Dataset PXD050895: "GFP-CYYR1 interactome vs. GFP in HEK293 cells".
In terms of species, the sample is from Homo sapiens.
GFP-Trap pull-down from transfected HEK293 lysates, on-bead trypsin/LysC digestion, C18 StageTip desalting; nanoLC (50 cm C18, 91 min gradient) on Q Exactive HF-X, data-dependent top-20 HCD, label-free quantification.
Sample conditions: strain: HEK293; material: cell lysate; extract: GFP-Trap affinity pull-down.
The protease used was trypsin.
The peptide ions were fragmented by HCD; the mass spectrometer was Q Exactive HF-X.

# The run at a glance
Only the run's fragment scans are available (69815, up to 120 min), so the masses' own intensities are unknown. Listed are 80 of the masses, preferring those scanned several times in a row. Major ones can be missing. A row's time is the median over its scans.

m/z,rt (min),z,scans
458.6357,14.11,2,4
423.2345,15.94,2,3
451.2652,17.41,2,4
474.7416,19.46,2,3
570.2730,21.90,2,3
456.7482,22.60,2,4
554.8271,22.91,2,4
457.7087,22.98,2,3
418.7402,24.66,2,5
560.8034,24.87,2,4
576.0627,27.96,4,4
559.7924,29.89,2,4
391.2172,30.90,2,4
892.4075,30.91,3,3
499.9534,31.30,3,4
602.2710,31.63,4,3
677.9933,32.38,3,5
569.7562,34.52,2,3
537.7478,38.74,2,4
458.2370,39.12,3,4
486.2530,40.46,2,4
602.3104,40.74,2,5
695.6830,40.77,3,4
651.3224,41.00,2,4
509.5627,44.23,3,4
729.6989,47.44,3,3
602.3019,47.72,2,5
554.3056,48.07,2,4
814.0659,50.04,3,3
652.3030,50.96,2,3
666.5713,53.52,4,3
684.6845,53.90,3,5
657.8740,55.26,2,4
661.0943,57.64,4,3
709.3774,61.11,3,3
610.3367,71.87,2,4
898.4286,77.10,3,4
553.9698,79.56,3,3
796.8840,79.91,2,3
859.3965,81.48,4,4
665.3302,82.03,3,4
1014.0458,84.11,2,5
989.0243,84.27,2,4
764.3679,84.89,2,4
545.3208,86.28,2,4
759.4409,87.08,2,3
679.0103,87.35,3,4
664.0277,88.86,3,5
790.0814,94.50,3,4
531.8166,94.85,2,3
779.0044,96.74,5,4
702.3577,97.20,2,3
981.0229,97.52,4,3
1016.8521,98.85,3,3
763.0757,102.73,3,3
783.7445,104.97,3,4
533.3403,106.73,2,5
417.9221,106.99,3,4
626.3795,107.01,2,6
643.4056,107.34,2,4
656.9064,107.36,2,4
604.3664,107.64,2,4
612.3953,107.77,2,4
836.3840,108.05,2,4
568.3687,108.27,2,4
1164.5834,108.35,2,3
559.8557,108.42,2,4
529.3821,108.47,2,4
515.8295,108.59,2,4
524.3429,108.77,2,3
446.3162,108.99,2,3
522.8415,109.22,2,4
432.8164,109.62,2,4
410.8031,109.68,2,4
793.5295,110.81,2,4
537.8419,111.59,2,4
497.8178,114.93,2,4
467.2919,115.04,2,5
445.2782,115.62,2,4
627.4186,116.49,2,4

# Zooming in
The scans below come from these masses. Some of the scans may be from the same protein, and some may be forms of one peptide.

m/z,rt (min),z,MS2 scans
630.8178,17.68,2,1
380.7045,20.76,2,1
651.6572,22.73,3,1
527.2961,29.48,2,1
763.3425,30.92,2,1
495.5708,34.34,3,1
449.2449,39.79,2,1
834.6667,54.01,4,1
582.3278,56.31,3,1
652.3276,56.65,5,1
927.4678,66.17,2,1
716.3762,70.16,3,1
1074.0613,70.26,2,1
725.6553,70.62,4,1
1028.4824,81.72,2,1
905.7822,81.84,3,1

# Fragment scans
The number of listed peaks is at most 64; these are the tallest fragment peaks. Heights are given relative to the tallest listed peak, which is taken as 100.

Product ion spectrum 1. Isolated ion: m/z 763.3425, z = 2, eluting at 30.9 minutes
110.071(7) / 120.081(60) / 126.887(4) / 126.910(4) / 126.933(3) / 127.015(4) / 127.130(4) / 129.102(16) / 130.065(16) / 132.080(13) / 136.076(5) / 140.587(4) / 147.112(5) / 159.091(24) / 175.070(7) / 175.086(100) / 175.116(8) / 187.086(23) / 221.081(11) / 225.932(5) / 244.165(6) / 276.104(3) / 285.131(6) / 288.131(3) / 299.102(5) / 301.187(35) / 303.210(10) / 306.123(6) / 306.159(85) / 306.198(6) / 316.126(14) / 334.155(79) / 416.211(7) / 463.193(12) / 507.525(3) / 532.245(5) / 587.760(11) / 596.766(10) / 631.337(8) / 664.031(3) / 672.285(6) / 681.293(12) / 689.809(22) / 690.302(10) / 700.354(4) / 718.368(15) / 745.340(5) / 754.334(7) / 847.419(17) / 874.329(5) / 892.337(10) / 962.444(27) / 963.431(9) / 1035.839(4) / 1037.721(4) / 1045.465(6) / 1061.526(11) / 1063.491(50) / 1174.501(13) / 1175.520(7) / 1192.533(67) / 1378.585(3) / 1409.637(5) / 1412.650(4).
Top candidate: FWETDESSKDGPK
Estimated probability: 99%
Protein: Pumilio homolog 1 (PUM1, Q14671)
Peak annotations: a2 306.159, b2 334.155, y11 1192.533, imm. F 120.081, y10 1063.491, y3 301.187, y9 962.444, imm. W 159.091, y12^2+ 689.809, y8 847.419, y1-H2O 129.102, y7 718.368, WE internal 316.126, y11-H2O 1174.501, b3 463.193, b12-H2O^2+ 681.293, y11-H2O^2+ 587.760, b12^2+ 690.302, y11^2+ 596.766, y6 631.337, y4 416.211, parent-H2O^2+ 754.334, y11-NH3 1175.520, SS internal 175.070, y10-H2O 1045.465, y2 244.165, y1 147.112, y10^2+ 532.245, y7-H2O 700.354, y12 1378.585

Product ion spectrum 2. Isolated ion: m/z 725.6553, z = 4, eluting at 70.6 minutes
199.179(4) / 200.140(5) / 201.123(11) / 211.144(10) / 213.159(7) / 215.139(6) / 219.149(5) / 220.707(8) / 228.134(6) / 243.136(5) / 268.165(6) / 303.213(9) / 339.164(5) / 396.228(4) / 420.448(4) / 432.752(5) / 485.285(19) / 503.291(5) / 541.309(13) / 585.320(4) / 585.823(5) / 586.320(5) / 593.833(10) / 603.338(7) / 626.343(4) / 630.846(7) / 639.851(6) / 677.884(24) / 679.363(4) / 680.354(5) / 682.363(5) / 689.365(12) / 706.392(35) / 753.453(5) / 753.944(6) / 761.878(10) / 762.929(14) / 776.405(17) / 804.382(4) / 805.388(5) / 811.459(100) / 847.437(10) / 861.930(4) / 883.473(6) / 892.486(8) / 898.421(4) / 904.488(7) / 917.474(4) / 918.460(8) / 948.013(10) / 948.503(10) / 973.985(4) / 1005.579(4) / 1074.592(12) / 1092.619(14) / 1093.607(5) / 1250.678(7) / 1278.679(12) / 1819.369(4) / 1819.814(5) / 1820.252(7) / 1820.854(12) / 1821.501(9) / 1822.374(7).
Top candidate: AVRPGSGGPLLSWPLGPAPPPRPPQLER
Estimated probability: 90%
Protein: F-box/LRR-repeat protein 19 (FBXL19, Q6PCT2)
Peak annotations: y15^2+ 811.459, y13^2+ 706.392, y12^2+ 677.884, y14^2+ 762.929, b12 1092.619, y15^3+ 541.309, b12-H2O 1074.592, b13 1278.679, LS internal 201.123, y17^2+ 948.013, y10^2+ 593.833, PL internal 211.144, b10 892.486, y16^2+ 904.488, y16^3+ 603.338, b13-H2O^2+ 630.846, GPL internal 268.165, y14-H2O^2+ 753.944, b13^2+ 639.851, y10-NH3^2+ iso2 586.320, b8 682.363, b11^2+ 503.291, y10-NH3^2+ iso1 585.823, b14-H2O^2+ 679.363, y10-NH3^2+ 585.320, y10^3+ 396.228, b11 1005.579

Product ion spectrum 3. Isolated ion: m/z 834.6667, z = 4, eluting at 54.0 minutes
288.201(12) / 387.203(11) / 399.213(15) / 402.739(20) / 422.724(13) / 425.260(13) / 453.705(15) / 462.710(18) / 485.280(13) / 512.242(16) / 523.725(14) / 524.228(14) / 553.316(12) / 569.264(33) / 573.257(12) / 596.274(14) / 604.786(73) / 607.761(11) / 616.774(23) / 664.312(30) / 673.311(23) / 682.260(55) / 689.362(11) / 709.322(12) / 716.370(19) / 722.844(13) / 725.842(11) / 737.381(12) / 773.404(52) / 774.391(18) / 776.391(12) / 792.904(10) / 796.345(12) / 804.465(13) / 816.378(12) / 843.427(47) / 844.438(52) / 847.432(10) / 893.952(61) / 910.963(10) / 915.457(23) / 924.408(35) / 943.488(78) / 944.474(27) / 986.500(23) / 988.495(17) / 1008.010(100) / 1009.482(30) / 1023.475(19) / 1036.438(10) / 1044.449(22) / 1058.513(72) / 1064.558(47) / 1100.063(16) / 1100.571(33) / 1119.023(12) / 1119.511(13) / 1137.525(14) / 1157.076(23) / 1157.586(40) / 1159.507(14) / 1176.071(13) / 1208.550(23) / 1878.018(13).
Top candidate: TVQHQDSQVNALEVTPDRSMIAAAGYQHIR
Estimated probability: 99%
Protein: Target of rapamycin complex subunit LST8 (MLST8, Q9BVC4)
Peak annotations: y18^2+ 1008.010, y17^2+ 943.488, b11^2+ 604.786, y16^2+ 893.952, y6 773.404, y7 844.438, y19^2+ 1064.558, y15^2+ 843.427, y21^2+ iso1 1157.586, b8 924.408, b10^2+ 569.264, y20^2+ iso1 1100.571, y9 986.500, y21^2+ 1157.076, y8 915.457, b11 1208.550, b9 1023.475, y5 716.370, b8^2+ 462.710, y20^2+ 1100.063, b9^2+ 512.242, b8-H2O^2+ 453.705, b11-NH3^2+ 596.274, b10 1137.525, y3 425.260, b10-H2O 1119.511, y7^2+ 422.724, b7 796.345, y4 553.316, b6 709.322, y13^2+ 737.381, y2 288.201, b20^2+ 1119.023, y6^2+ 387.203, b13^2+ 725.842, y23^3+ 847.432

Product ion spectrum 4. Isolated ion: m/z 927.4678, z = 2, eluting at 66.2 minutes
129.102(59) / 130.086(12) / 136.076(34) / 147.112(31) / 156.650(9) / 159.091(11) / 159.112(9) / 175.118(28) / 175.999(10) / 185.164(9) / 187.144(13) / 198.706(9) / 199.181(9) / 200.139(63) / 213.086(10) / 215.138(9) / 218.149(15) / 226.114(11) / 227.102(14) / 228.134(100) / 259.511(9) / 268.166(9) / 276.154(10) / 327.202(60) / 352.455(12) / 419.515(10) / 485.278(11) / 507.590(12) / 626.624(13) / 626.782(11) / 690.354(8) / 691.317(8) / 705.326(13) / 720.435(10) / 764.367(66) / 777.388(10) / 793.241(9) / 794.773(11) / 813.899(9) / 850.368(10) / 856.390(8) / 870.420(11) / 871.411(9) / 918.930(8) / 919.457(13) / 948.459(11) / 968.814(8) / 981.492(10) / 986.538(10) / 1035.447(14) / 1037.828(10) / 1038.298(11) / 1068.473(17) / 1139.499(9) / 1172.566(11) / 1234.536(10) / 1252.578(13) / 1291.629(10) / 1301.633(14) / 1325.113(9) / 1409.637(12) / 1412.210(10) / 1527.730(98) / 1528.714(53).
Top candidate: NLVPEEADEHLFALEK
Estimated probability: 90%
Protein: Glutathione-specific gamma-glutamylcyclotransferase 2 (CHAC2, Q8WUX2)
Peak annotations: b2 228.134, y13 1527.730, y13^2+ 764.367, a2 200.139, b3 327.202, y1-H2O 129.102, y1 147.112, PE internal 227.102, y11 1301.633, y1-NH3 130.086, y2 276.154, y8 986.538, y6 720.435, y14^2+ 813.899

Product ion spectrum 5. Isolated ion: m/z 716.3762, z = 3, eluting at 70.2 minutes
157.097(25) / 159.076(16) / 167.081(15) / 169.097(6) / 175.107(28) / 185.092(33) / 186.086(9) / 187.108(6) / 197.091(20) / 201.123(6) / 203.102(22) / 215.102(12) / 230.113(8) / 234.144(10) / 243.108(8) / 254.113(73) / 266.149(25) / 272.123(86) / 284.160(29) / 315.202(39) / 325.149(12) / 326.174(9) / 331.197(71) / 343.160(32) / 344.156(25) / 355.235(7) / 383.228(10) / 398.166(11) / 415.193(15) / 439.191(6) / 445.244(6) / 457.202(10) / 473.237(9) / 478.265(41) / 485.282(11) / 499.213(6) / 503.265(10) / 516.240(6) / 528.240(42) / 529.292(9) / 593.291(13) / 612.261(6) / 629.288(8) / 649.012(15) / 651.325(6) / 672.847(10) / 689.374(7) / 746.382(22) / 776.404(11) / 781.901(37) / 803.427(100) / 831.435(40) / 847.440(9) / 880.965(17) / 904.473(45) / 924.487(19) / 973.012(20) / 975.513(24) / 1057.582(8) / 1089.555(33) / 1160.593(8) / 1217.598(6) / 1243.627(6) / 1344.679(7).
Top candidate: TTPSVVAFTADGERLVGMPAK
Estimated probability: 99%
Protein: Stress-70 protein, mitochondrial (HSPA9, P38646)
Peak annotations: b8 803.427, b9 904.473, y16^2+ 831.435, y3 315.202, y15^2+ 781.901, b2-H2O 185.092, PSV internal 284.160, a2 175.107, PSV-H2O internal 266.149, b10 975.513, b2 203.102, y14^2+ 746.382, y19^2+ 973.012, y18^2+ 924.487, y17^2+ 880.965, y19^3+ 649.012, PSVV internal 383.228, y13^2+ 672.847, y5 503.265, y10^2+ 529.292, y10 1057.582, y13 1344.679, y2-NH3 201.123

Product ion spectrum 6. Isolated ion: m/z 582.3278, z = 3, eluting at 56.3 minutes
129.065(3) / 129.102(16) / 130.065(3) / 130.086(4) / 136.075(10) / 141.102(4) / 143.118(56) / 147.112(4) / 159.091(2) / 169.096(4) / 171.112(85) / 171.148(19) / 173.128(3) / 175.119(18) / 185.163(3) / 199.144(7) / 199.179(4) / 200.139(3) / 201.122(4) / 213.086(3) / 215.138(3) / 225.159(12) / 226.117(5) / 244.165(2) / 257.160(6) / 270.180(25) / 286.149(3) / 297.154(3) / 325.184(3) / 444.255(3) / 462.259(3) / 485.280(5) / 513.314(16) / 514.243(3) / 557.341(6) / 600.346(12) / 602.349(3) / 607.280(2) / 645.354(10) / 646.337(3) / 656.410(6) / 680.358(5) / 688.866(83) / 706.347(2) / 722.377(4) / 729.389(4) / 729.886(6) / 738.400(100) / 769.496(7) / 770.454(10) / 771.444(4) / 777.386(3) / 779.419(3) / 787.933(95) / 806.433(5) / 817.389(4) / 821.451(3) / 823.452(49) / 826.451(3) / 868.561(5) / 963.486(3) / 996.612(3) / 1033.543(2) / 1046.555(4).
Top candidate: VAVVSSRFEGLSPLQR
Estimated probability: 99%
Protein: BolA-like protein 1 (BOLA1, Q9Y3E2)
Peak annotations: y13^2+ 738.400, y14^2+ 787.933, b2 171.112, y12^2+ 688.866, a2 143.118, y15^2+ 823.452, b3 270.180, VV-CO internal 171.148, y1 175.119, y4 513.314, y5 600.346, y11^2+ 645.354, y7 770.454, VV internal 199.144, y4^2+ 257.160, y13-NH3^2+ 729.886, y12-NH3^2+ 680.358, y9 1046.555, y13-H2O^2+ 729.389, LS internal 201.122, y14-NH3^2+ 779.419, LS-CO internal 173.128, y2-NH3 286.149

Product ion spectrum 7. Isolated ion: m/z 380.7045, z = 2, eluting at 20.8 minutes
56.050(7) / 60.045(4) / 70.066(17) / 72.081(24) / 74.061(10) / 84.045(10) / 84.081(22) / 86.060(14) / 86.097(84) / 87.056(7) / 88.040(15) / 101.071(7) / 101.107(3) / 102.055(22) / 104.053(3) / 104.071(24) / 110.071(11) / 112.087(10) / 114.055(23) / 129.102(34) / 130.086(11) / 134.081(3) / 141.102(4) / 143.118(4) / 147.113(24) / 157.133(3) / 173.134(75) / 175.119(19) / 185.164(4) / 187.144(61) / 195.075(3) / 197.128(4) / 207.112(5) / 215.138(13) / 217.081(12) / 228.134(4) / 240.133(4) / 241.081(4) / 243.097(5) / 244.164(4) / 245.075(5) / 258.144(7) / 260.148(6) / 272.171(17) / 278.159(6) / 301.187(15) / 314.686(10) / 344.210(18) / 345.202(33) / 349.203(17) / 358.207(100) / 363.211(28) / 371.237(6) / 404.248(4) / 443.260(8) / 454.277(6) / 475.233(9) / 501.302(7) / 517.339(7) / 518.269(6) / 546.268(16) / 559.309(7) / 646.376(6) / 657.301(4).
Top candidate: TIAPCQK
Estimated probability: 95%
Protein: Stress-70 protein, mitochondrial (HSPA9, P38646)
Peak annotations: imm. L/I 86.097, a2 187.144, y1-H2O 129.102, y1 147.113, imm. K-NH3 84.081, imm. P 70.066, y5 546.268, b2 215.138, y1-NH3 130.086, a1 74.061, imm. Q-NH3 84.045, y4 475.233, y2-NH3 258.144, imm. Q 101.071, b2-H2O 197.128, imm. K 101.107

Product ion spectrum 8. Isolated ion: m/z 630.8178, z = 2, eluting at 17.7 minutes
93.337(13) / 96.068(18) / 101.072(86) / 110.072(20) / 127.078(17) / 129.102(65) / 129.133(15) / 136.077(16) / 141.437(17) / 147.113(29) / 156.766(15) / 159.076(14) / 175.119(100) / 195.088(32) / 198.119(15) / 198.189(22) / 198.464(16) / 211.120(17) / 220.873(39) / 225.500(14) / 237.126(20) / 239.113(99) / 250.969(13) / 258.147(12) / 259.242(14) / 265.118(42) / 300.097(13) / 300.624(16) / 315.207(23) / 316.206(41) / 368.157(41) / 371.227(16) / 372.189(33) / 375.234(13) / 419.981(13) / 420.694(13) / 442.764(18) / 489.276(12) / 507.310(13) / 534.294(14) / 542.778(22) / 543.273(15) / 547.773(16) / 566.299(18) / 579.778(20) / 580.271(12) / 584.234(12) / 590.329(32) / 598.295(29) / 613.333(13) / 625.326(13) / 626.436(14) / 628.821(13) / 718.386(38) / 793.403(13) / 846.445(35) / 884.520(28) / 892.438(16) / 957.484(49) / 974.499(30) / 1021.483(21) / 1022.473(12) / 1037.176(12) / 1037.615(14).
Top candidate: ASQQQQTNSIR
Estimated probability: 99%
Protein: Nibrin (NBN, O60934)
Peak annotations: y1 175.119, imm. Q 101.072, y8-NH3 957.484, y6 718.386, y7 846.445, y5 590.329, y8 974.499, y9-H2O^2+ 542.778, y9-NH3^2+ 543.273, b2 159.076, y3 375.234, y4 489.276

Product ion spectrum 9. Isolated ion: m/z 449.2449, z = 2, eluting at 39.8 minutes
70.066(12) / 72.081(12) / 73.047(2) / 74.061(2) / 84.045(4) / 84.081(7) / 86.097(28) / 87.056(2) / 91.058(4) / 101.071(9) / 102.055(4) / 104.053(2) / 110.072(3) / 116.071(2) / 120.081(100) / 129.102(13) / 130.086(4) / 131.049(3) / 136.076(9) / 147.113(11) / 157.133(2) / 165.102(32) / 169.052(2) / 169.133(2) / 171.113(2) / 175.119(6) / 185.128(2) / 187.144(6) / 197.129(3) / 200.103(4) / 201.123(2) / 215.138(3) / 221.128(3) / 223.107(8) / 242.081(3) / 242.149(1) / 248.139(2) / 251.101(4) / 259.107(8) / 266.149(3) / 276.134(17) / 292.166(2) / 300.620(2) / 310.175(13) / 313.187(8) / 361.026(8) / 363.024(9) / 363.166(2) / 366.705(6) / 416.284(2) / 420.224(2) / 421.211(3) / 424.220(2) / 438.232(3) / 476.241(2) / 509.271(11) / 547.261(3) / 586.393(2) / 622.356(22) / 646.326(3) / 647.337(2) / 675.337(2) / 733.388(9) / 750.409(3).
Top candidate: FQIAQYK
Estimated probability: 99%
Protein: Thymidine kinase, cytosolic (TK1, P04183)
Peak annotations: imm. F 120.081, imm. L/I 86.097, y5 622.356, b2 276.134, y1-H2O 129.102, y2 310.175, y1 147.113, y4 509.271, imm. Q 101.071, imm. Y 136.076, y6-NH3 733.388, QIA internal 313.187, b2-NH3 259.107, imm. K-NH3 84.081, imm. Q-NH3 84.045, AQ internal 200.103, y1-NH3 130.086, y3-NH3 421.211, y6 750.409, y3 438.232, y3-H2O 420.224, a2 248.139, IA internal 185.128, y2-H2O 292.166, IA-CO internal 157.133, AQY internal 363.166, QI internal 242.149

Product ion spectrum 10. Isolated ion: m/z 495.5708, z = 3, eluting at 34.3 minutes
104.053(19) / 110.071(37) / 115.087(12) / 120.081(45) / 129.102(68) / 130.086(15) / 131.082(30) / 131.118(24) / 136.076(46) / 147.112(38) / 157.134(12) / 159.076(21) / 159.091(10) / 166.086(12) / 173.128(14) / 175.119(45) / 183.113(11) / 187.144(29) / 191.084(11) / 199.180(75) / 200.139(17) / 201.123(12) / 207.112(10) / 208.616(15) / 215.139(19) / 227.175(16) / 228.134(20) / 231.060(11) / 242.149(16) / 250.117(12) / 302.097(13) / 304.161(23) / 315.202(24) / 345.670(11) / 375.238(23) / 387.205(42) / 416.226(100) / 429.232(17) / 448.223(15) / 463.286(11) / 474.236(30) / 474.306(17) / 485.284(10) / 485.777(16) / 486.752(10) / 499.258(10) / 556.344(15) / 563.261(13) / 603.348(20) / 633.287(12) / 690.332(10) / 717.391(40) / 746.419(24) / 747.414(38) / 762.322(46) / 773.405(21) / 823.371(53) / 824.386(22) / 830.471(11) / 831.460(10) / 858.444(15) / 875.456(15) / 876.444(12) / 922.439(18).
Top candidate: LRYGMSDVM(ox)PSGR
Estimated probability: 90%
Protein: Pumilio homolog 1 (PUM1, Q14671)
Peak annotations: y4 416.226, b7 823.371, imm. Y 136.076, y1 175.119, parent-CH4SO^3+ 474.236, imm. M 104.053, b8 922.439, y4^2+ 208.616, y5 563.261, b6-H2O^2+ 345.670

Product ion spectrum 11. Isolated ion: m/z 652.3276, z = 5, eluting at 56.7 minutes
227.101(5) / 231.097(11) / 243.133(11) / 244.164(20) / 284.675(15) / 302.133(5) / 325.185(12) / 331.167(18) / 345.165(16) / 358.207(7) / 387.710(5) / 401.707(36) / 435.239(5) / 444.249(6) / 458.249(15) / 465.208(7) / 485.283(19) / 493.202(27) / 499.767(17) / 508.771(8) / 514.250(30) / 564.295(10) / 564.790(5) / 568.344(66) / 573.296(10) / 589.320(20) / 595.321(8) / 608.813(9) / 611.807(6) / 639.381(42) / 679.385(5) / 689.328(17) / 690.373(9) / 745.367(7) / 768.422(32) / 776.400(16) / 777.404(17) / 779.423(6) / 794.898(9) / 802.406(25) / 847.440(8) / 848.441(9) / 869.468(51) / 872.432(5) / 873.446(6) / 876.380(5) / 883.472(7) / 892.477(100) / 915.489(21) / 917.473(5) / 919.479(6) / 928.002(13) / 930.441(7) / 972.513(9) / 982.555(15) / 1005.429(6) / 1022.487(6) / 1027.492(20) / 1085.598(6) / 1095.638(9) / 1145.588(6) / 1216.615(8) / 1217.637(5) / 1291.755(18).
Top candidate: LEEALSPEVLELRNESGGHAVPPGSETHFR
Estimated probability: 60%
Alternative assignments: something unlisted [40%]
Protein: BolA-like protein 1 (BOLA1, Q9Y3E2), if the peptide is right
Peak annotations: y9^2+ 514.250, y9 1027.492, y5 689.328, b2 243.133, y8 930.441, y24^3+ 872.432
Probably mixed in: VAPEEHPVLLTEAPLNPK, charge 3, m/z 652.03; its peaks: y2 244.164, y3 358.207, y5 568.344, y6 639.381, y7 768.422, y8 869.468, b9 972.513, y9 982.555, b10 1085.598, y10 1095.638, y12 1291.755

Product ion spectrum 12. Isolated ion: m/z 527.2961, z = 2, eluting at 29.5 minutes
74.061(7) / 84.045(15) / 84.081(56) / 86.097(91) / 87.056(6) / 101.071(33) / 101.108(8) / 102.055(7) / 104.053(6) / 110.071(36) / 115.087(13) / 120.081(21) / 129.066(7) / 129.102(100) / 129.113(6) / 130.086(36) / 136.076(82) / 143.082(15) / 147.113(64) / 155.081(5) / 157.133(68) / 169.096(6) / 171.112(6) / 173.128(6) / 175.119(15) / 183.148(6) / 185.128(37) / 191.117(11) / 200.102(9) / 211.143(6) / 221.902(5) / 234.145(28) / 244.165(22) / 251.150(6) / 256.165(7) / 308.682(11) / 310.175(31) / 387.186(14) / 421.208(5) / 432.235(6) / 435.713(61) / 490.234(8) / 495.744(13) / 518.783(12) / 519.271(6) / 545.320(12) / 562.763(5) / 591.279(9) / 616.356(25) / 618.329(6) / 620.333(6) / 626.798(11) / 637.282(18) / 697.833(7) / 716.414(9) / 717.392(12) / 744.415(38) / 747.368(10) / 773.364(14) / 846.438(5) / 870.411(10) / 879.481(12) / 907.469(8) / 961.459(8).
Compared with scan 9, this peptide measures about 156.10 Da heavier. Recurring here: scan 9's y1 and y2. Moved by the same mass: scan 9's b2 to 432.235 (b3 here).
Top candidate: RFQIAQYK
Estimated probability: 99%
Protein: Thymidine kinase, cytosolic (TK1, P04183)
Peak annotations: y1-H2O 129.102, imm. L/I 86.097, imm. Y 136.076, y1 147.113, imm. K-NH3 84.081, b6 744.415, y1-NH3 130.086, imm. Q 101.071, y2 310.175, b5 616.356, imm. F 120.081, imm. Q-NH3 84.045, parent-NH3^2+ 518.783, b4 545.320, b5^2+ 308.682, imm. K 101.108, b3 432.235, a1 129.113, y3-NH3 421.208

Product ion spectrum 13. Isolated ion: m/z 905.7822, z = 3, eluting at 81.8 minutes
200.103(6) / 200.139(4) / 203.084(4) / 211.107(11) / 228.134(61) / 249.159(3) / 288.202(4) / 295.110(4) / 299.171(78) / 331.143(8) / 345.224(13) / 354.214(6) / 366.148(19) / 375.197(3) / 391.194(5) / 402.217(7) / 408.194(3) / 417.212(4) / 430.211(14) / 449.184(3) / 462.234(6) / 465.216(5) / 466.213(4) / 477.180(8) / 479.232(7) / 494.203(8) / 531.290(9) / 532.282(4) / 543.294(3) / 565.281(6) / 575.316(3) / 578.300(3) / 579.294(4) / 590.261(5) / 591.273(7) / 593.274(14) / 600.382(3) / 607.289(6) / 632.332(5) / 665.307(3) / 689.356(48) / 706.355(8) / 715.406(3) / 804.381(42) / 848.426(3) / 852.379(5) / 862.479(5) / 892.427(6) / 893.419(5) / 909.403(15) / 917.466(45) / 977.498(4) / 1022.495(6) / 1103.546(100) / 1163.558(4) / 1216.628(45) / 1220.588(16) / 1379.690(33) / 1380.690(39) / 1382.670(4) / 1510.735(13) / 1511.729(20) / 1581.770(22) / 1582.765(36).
Top candidate: GVFEVKSTNGDTFLGGEDFDQALLR
Estimated probability: 90%
Protein: Stress-70 protein, mitochondrial (HSPA9, P38646)
Peak annotations: y14 iso1 1582.765, y14 1581.770, y11 1220.588, y7 862.479, y10 1163.558, b13 1382.670, y8 977.498, b5 532.282, y2 288.202, y6 715.406, y5 600.382
Probably mixed in: VQAMYIWIDGTGEGLR, charge 2, m/z 904.95; its peaks: b2 228.134, b3 299.171, y3 345.224, b4 430.211, y5 531.290, b5 593.274, y6 632.332, y7 689.356, b6 706.355, y8 804.381, y9 917.466, y10 1103.546, y11 1216.628, y12 1379.690, y13 1510.735

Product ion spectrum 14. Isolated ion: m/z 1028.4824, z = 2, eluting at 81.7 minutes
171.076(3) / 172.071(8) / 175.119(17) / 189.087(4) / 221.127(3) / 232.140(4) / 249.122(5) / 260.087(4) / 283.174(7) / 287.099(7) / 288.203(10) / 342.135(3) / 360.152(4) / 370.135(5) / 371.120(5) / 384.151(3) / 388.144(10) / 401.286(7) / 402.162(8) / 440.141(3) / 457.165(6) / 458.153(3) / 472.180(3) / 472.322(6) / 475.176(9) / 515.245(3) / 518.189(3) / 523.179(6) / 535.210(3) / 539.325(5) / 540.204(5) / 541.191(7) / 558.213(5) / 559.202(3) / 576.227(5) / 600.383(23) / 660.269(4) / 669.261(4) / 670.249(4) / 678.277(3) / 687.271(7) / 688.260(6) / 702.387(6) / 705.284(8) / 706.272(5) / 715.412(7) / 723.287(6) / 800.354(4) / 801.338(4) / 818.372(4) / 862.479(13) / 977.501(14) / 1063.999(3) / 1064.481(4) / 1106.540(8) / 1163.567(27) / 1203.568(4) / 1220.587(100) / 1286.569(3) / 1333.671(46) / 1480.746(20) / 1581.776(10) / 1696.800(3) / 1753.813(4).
Against scan 13, the neutral mass is about 659.37 Da lighter. The peaks in common include that scan's y2, y5, y6, y7, y8, y10, y11 and y14. Moved by the same mass: scan 13's b13 to 723.287 (b7 here).
Top candidate: STNGDTFLGGEDFDQALLR
Estimated probability: 99%
Protein: Stress-70 protein, mitochondrial (HSPA9, P38646)
Peak annotations: y11 1220.587, y12 1333.671, y10 1163.567, y5 600.383, y13 1480.746, y1 175.119, y8 977.501, y7 862.479, y14 1581.776, TNGD internal 388.144, y2 288.203, b5 475.176, NG internal 172.071, y9 1106.540, b7-H2O 705.284, NGD internal 287.099, y6 715.412, y3 401.286, b5-H2O 457.165, b7 723.287, y4 472.322, b6-H2O 558.213, b7-NH3 706.272, TF internal 249.122, b6 576.227, b2 189.087, y16 1753.813, y11-NH3 1203.568, b4 360.152, b8-H2O 818.372, b2-H2O 171.076, b6-NH3 559.202, y15 1696.800, TF-CO internal 221.127, b5-NH3 458.153, b4-H2O 342.135

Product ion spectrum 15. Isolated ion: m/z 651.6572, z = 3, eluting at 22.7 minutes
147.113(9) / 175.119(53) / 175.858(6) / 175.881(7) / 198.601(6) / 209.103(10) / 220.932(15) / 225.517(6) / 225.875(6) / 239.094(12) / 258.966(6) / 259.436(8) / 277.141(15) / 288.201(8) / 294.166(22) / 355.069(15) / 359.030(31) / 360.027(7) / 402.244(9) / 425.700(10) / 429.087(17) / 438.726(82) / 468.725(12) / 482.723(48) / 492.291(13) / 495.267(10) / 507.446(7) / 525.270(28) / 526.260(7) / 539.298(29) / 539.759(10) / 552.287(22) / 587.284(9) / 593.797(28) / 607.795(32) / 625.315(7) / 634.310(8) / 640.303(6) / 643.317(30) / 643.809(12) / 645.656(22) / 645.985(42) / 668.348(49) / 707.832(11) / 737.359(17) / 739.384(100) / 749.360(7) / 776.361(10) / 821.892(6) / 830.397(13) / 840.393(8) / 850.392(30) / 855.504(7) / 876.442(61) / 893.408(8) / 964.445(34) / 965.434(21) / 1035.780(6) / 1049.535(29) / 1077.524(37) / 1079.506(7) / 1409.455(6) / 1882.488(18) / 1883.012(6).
Top candidate: HRWPTGDNIHAEHQVR
Estimated probability: 99%
Protein: Pumilio homolog 1 (PUM1, Q14671)
Peak annotations: y6 739.384, y7^2+ 438.726, y7 876.442, y1 175.119, y5 668.348, b8^2+ 482.723, parent-NH3^3+ 645.985, b9 1077.524, b8 964.445, b10^2+ 607.795, b7 850.392, b11^2+ 643.317, y4 539.298, b2 294.166, parent-H2O^3+ 645.656, y9^2+ 552.287, y13^2+ 737.359, b2-NH3 277.141, y14^2+ 830.397, b12^2+ 707.832, b7^2+ 425.700, b13^2+ 776.361, y8^2+ 495.267, HA internal 209.103, y3 402.244, b14^2+ 840.393, b11-H2O^2+ 634.310, y14-NH3^2+ 821.892

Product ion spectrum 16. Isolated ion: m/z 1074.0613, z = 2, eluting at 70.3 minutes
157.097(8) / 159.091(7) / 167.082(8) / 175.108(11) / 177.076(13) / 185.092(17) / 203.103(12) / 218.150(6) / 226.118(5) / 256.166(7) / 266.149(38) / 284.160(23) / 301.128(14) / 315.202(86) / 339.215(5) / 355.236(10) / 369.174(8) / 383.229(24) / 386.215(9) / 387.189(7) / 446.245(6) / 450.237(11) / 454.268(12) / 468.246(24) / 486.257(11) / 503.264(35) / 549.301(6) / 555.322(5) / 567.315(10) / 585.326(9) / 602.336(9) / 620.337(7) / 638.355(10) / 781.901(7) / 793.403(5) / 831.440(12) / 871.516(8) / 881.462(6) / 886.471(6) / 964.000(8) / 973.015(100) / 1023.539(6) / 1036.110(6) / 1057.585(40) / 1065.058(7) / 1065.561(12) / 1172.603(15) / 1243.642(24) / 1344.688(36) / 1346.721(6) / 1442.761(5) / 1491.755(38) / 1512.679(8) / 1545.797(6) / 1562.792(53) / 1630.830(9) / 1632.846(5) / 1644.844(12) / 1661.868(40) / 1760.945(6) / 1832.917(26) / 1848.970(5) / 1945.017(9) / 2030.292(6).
The same neutral mass as scan 5, in a different charge state and at about the same time. Recurring here: that scan's b2, y3, y5, y10, y13, y15^2+, y16^2+ and y19^2+.
Top candidate: TTPSVVAFTADGERLVGMPAK
Estimated probability: 99%
Protein: Stress-70 protein, mitochondrial (HSPA9, P38646)
Peak annotations: y19^2+ 973.015, y3 315.202, y15 1562.792, y16 1661.868, y10 1057.585, PSV-H2O internal 266.149, y14 1491.755, y13 1344.688, y5 503.264, b18 1832.917, y12 1243.642, PSVV internal 383.229, b5-H2O 468.246, PSV internal 284.160, b2-H2O 185.092, y11 1172.603, parent-NH3^2+ 1065.561, b2 203.103, PSVVA internal 454.268, b16 1644.844, y16^2+ 831.440, a2 175.108, b5 486.257, b7-H2O 638.355, b6-H2O 567.315, y6 602.336, b6 585.326, y19 1945.017, y19-H2O^2+ 964.000, y8 871.516, b4-H2O 369.174, VG internal 157.097, parent-H2O^2+ 1065.058, b4 387.189, y15^2+ 781.901, y20^2+ 1023.539, y2 218.150, y17 1760.945, y4 446.245, b15 1545.797, b9-H2O 886.471

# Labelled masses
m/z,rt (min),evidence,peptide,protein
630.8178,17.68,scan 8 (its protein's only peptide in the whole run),ASQQQQTNSIR,NBN (rests on one peptide)
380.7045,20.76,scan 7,TIAPCQK,HSPA9
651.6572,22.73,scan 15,HRWPTGDNIHAEHQVR,PUM1
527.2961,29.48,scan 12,RFQIAQYK,TK1
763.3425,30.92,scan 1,FWETDESSKDGPK,PUM1
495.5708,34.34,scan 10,LRYGMSDVM(ox)PSGR,PUM1
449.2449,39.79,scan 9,FQIAQYK,TK1
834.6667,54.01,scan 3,TVQHQDSQVNALEVTPDRSMIAAAGYQHIR,MLST8
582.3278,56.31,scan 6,VAVVSSRFEGLSPLQR,BOLA1
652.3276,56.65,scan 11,LEEALSPEVLELRNESGGHAVPPGSETHFR (uncertain),"BOLA1, if the peptide is right"
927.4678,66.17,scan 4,NLVPEEADEHLFALEK,CHAC2
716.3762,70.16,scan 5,TTPSVVAFTADGERLVGMPAK,HSPA9
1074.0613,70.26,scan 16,TTPSVVAFTADGERLVGMPAK,HSPA9
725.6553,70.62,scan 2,AVRPGSGGPLLSWPLGPAPPPRPPQLER,FBXL19
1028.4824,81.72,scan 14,STNGDTFLGGEDFDQALLR,HSPA9
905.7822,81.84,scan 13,GVFEVKSTNGDTFLGGEDFDQALLR,HSPA9

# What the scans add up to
- Scans 1, 10 and 15: 3 peptides of Pumilio homolog 1 (PUM1, Q14671). These scans cover residues 108-123, 152-164 and 817-829 of its 1186 residues.
- Scans 5, 7, 13, 14 and 16: 4 peptides of Stress-70 protein, mitochondrial (HSPA9, P38646). These scans cover residues 86-106, 260-284 and 362-368 of its 679 residues.
- Scans 9 and 12: 2 peptides of Thymidine kinase, cytosolic (TK1, P04183). These scans cover residues 42-49 of its 234 residues.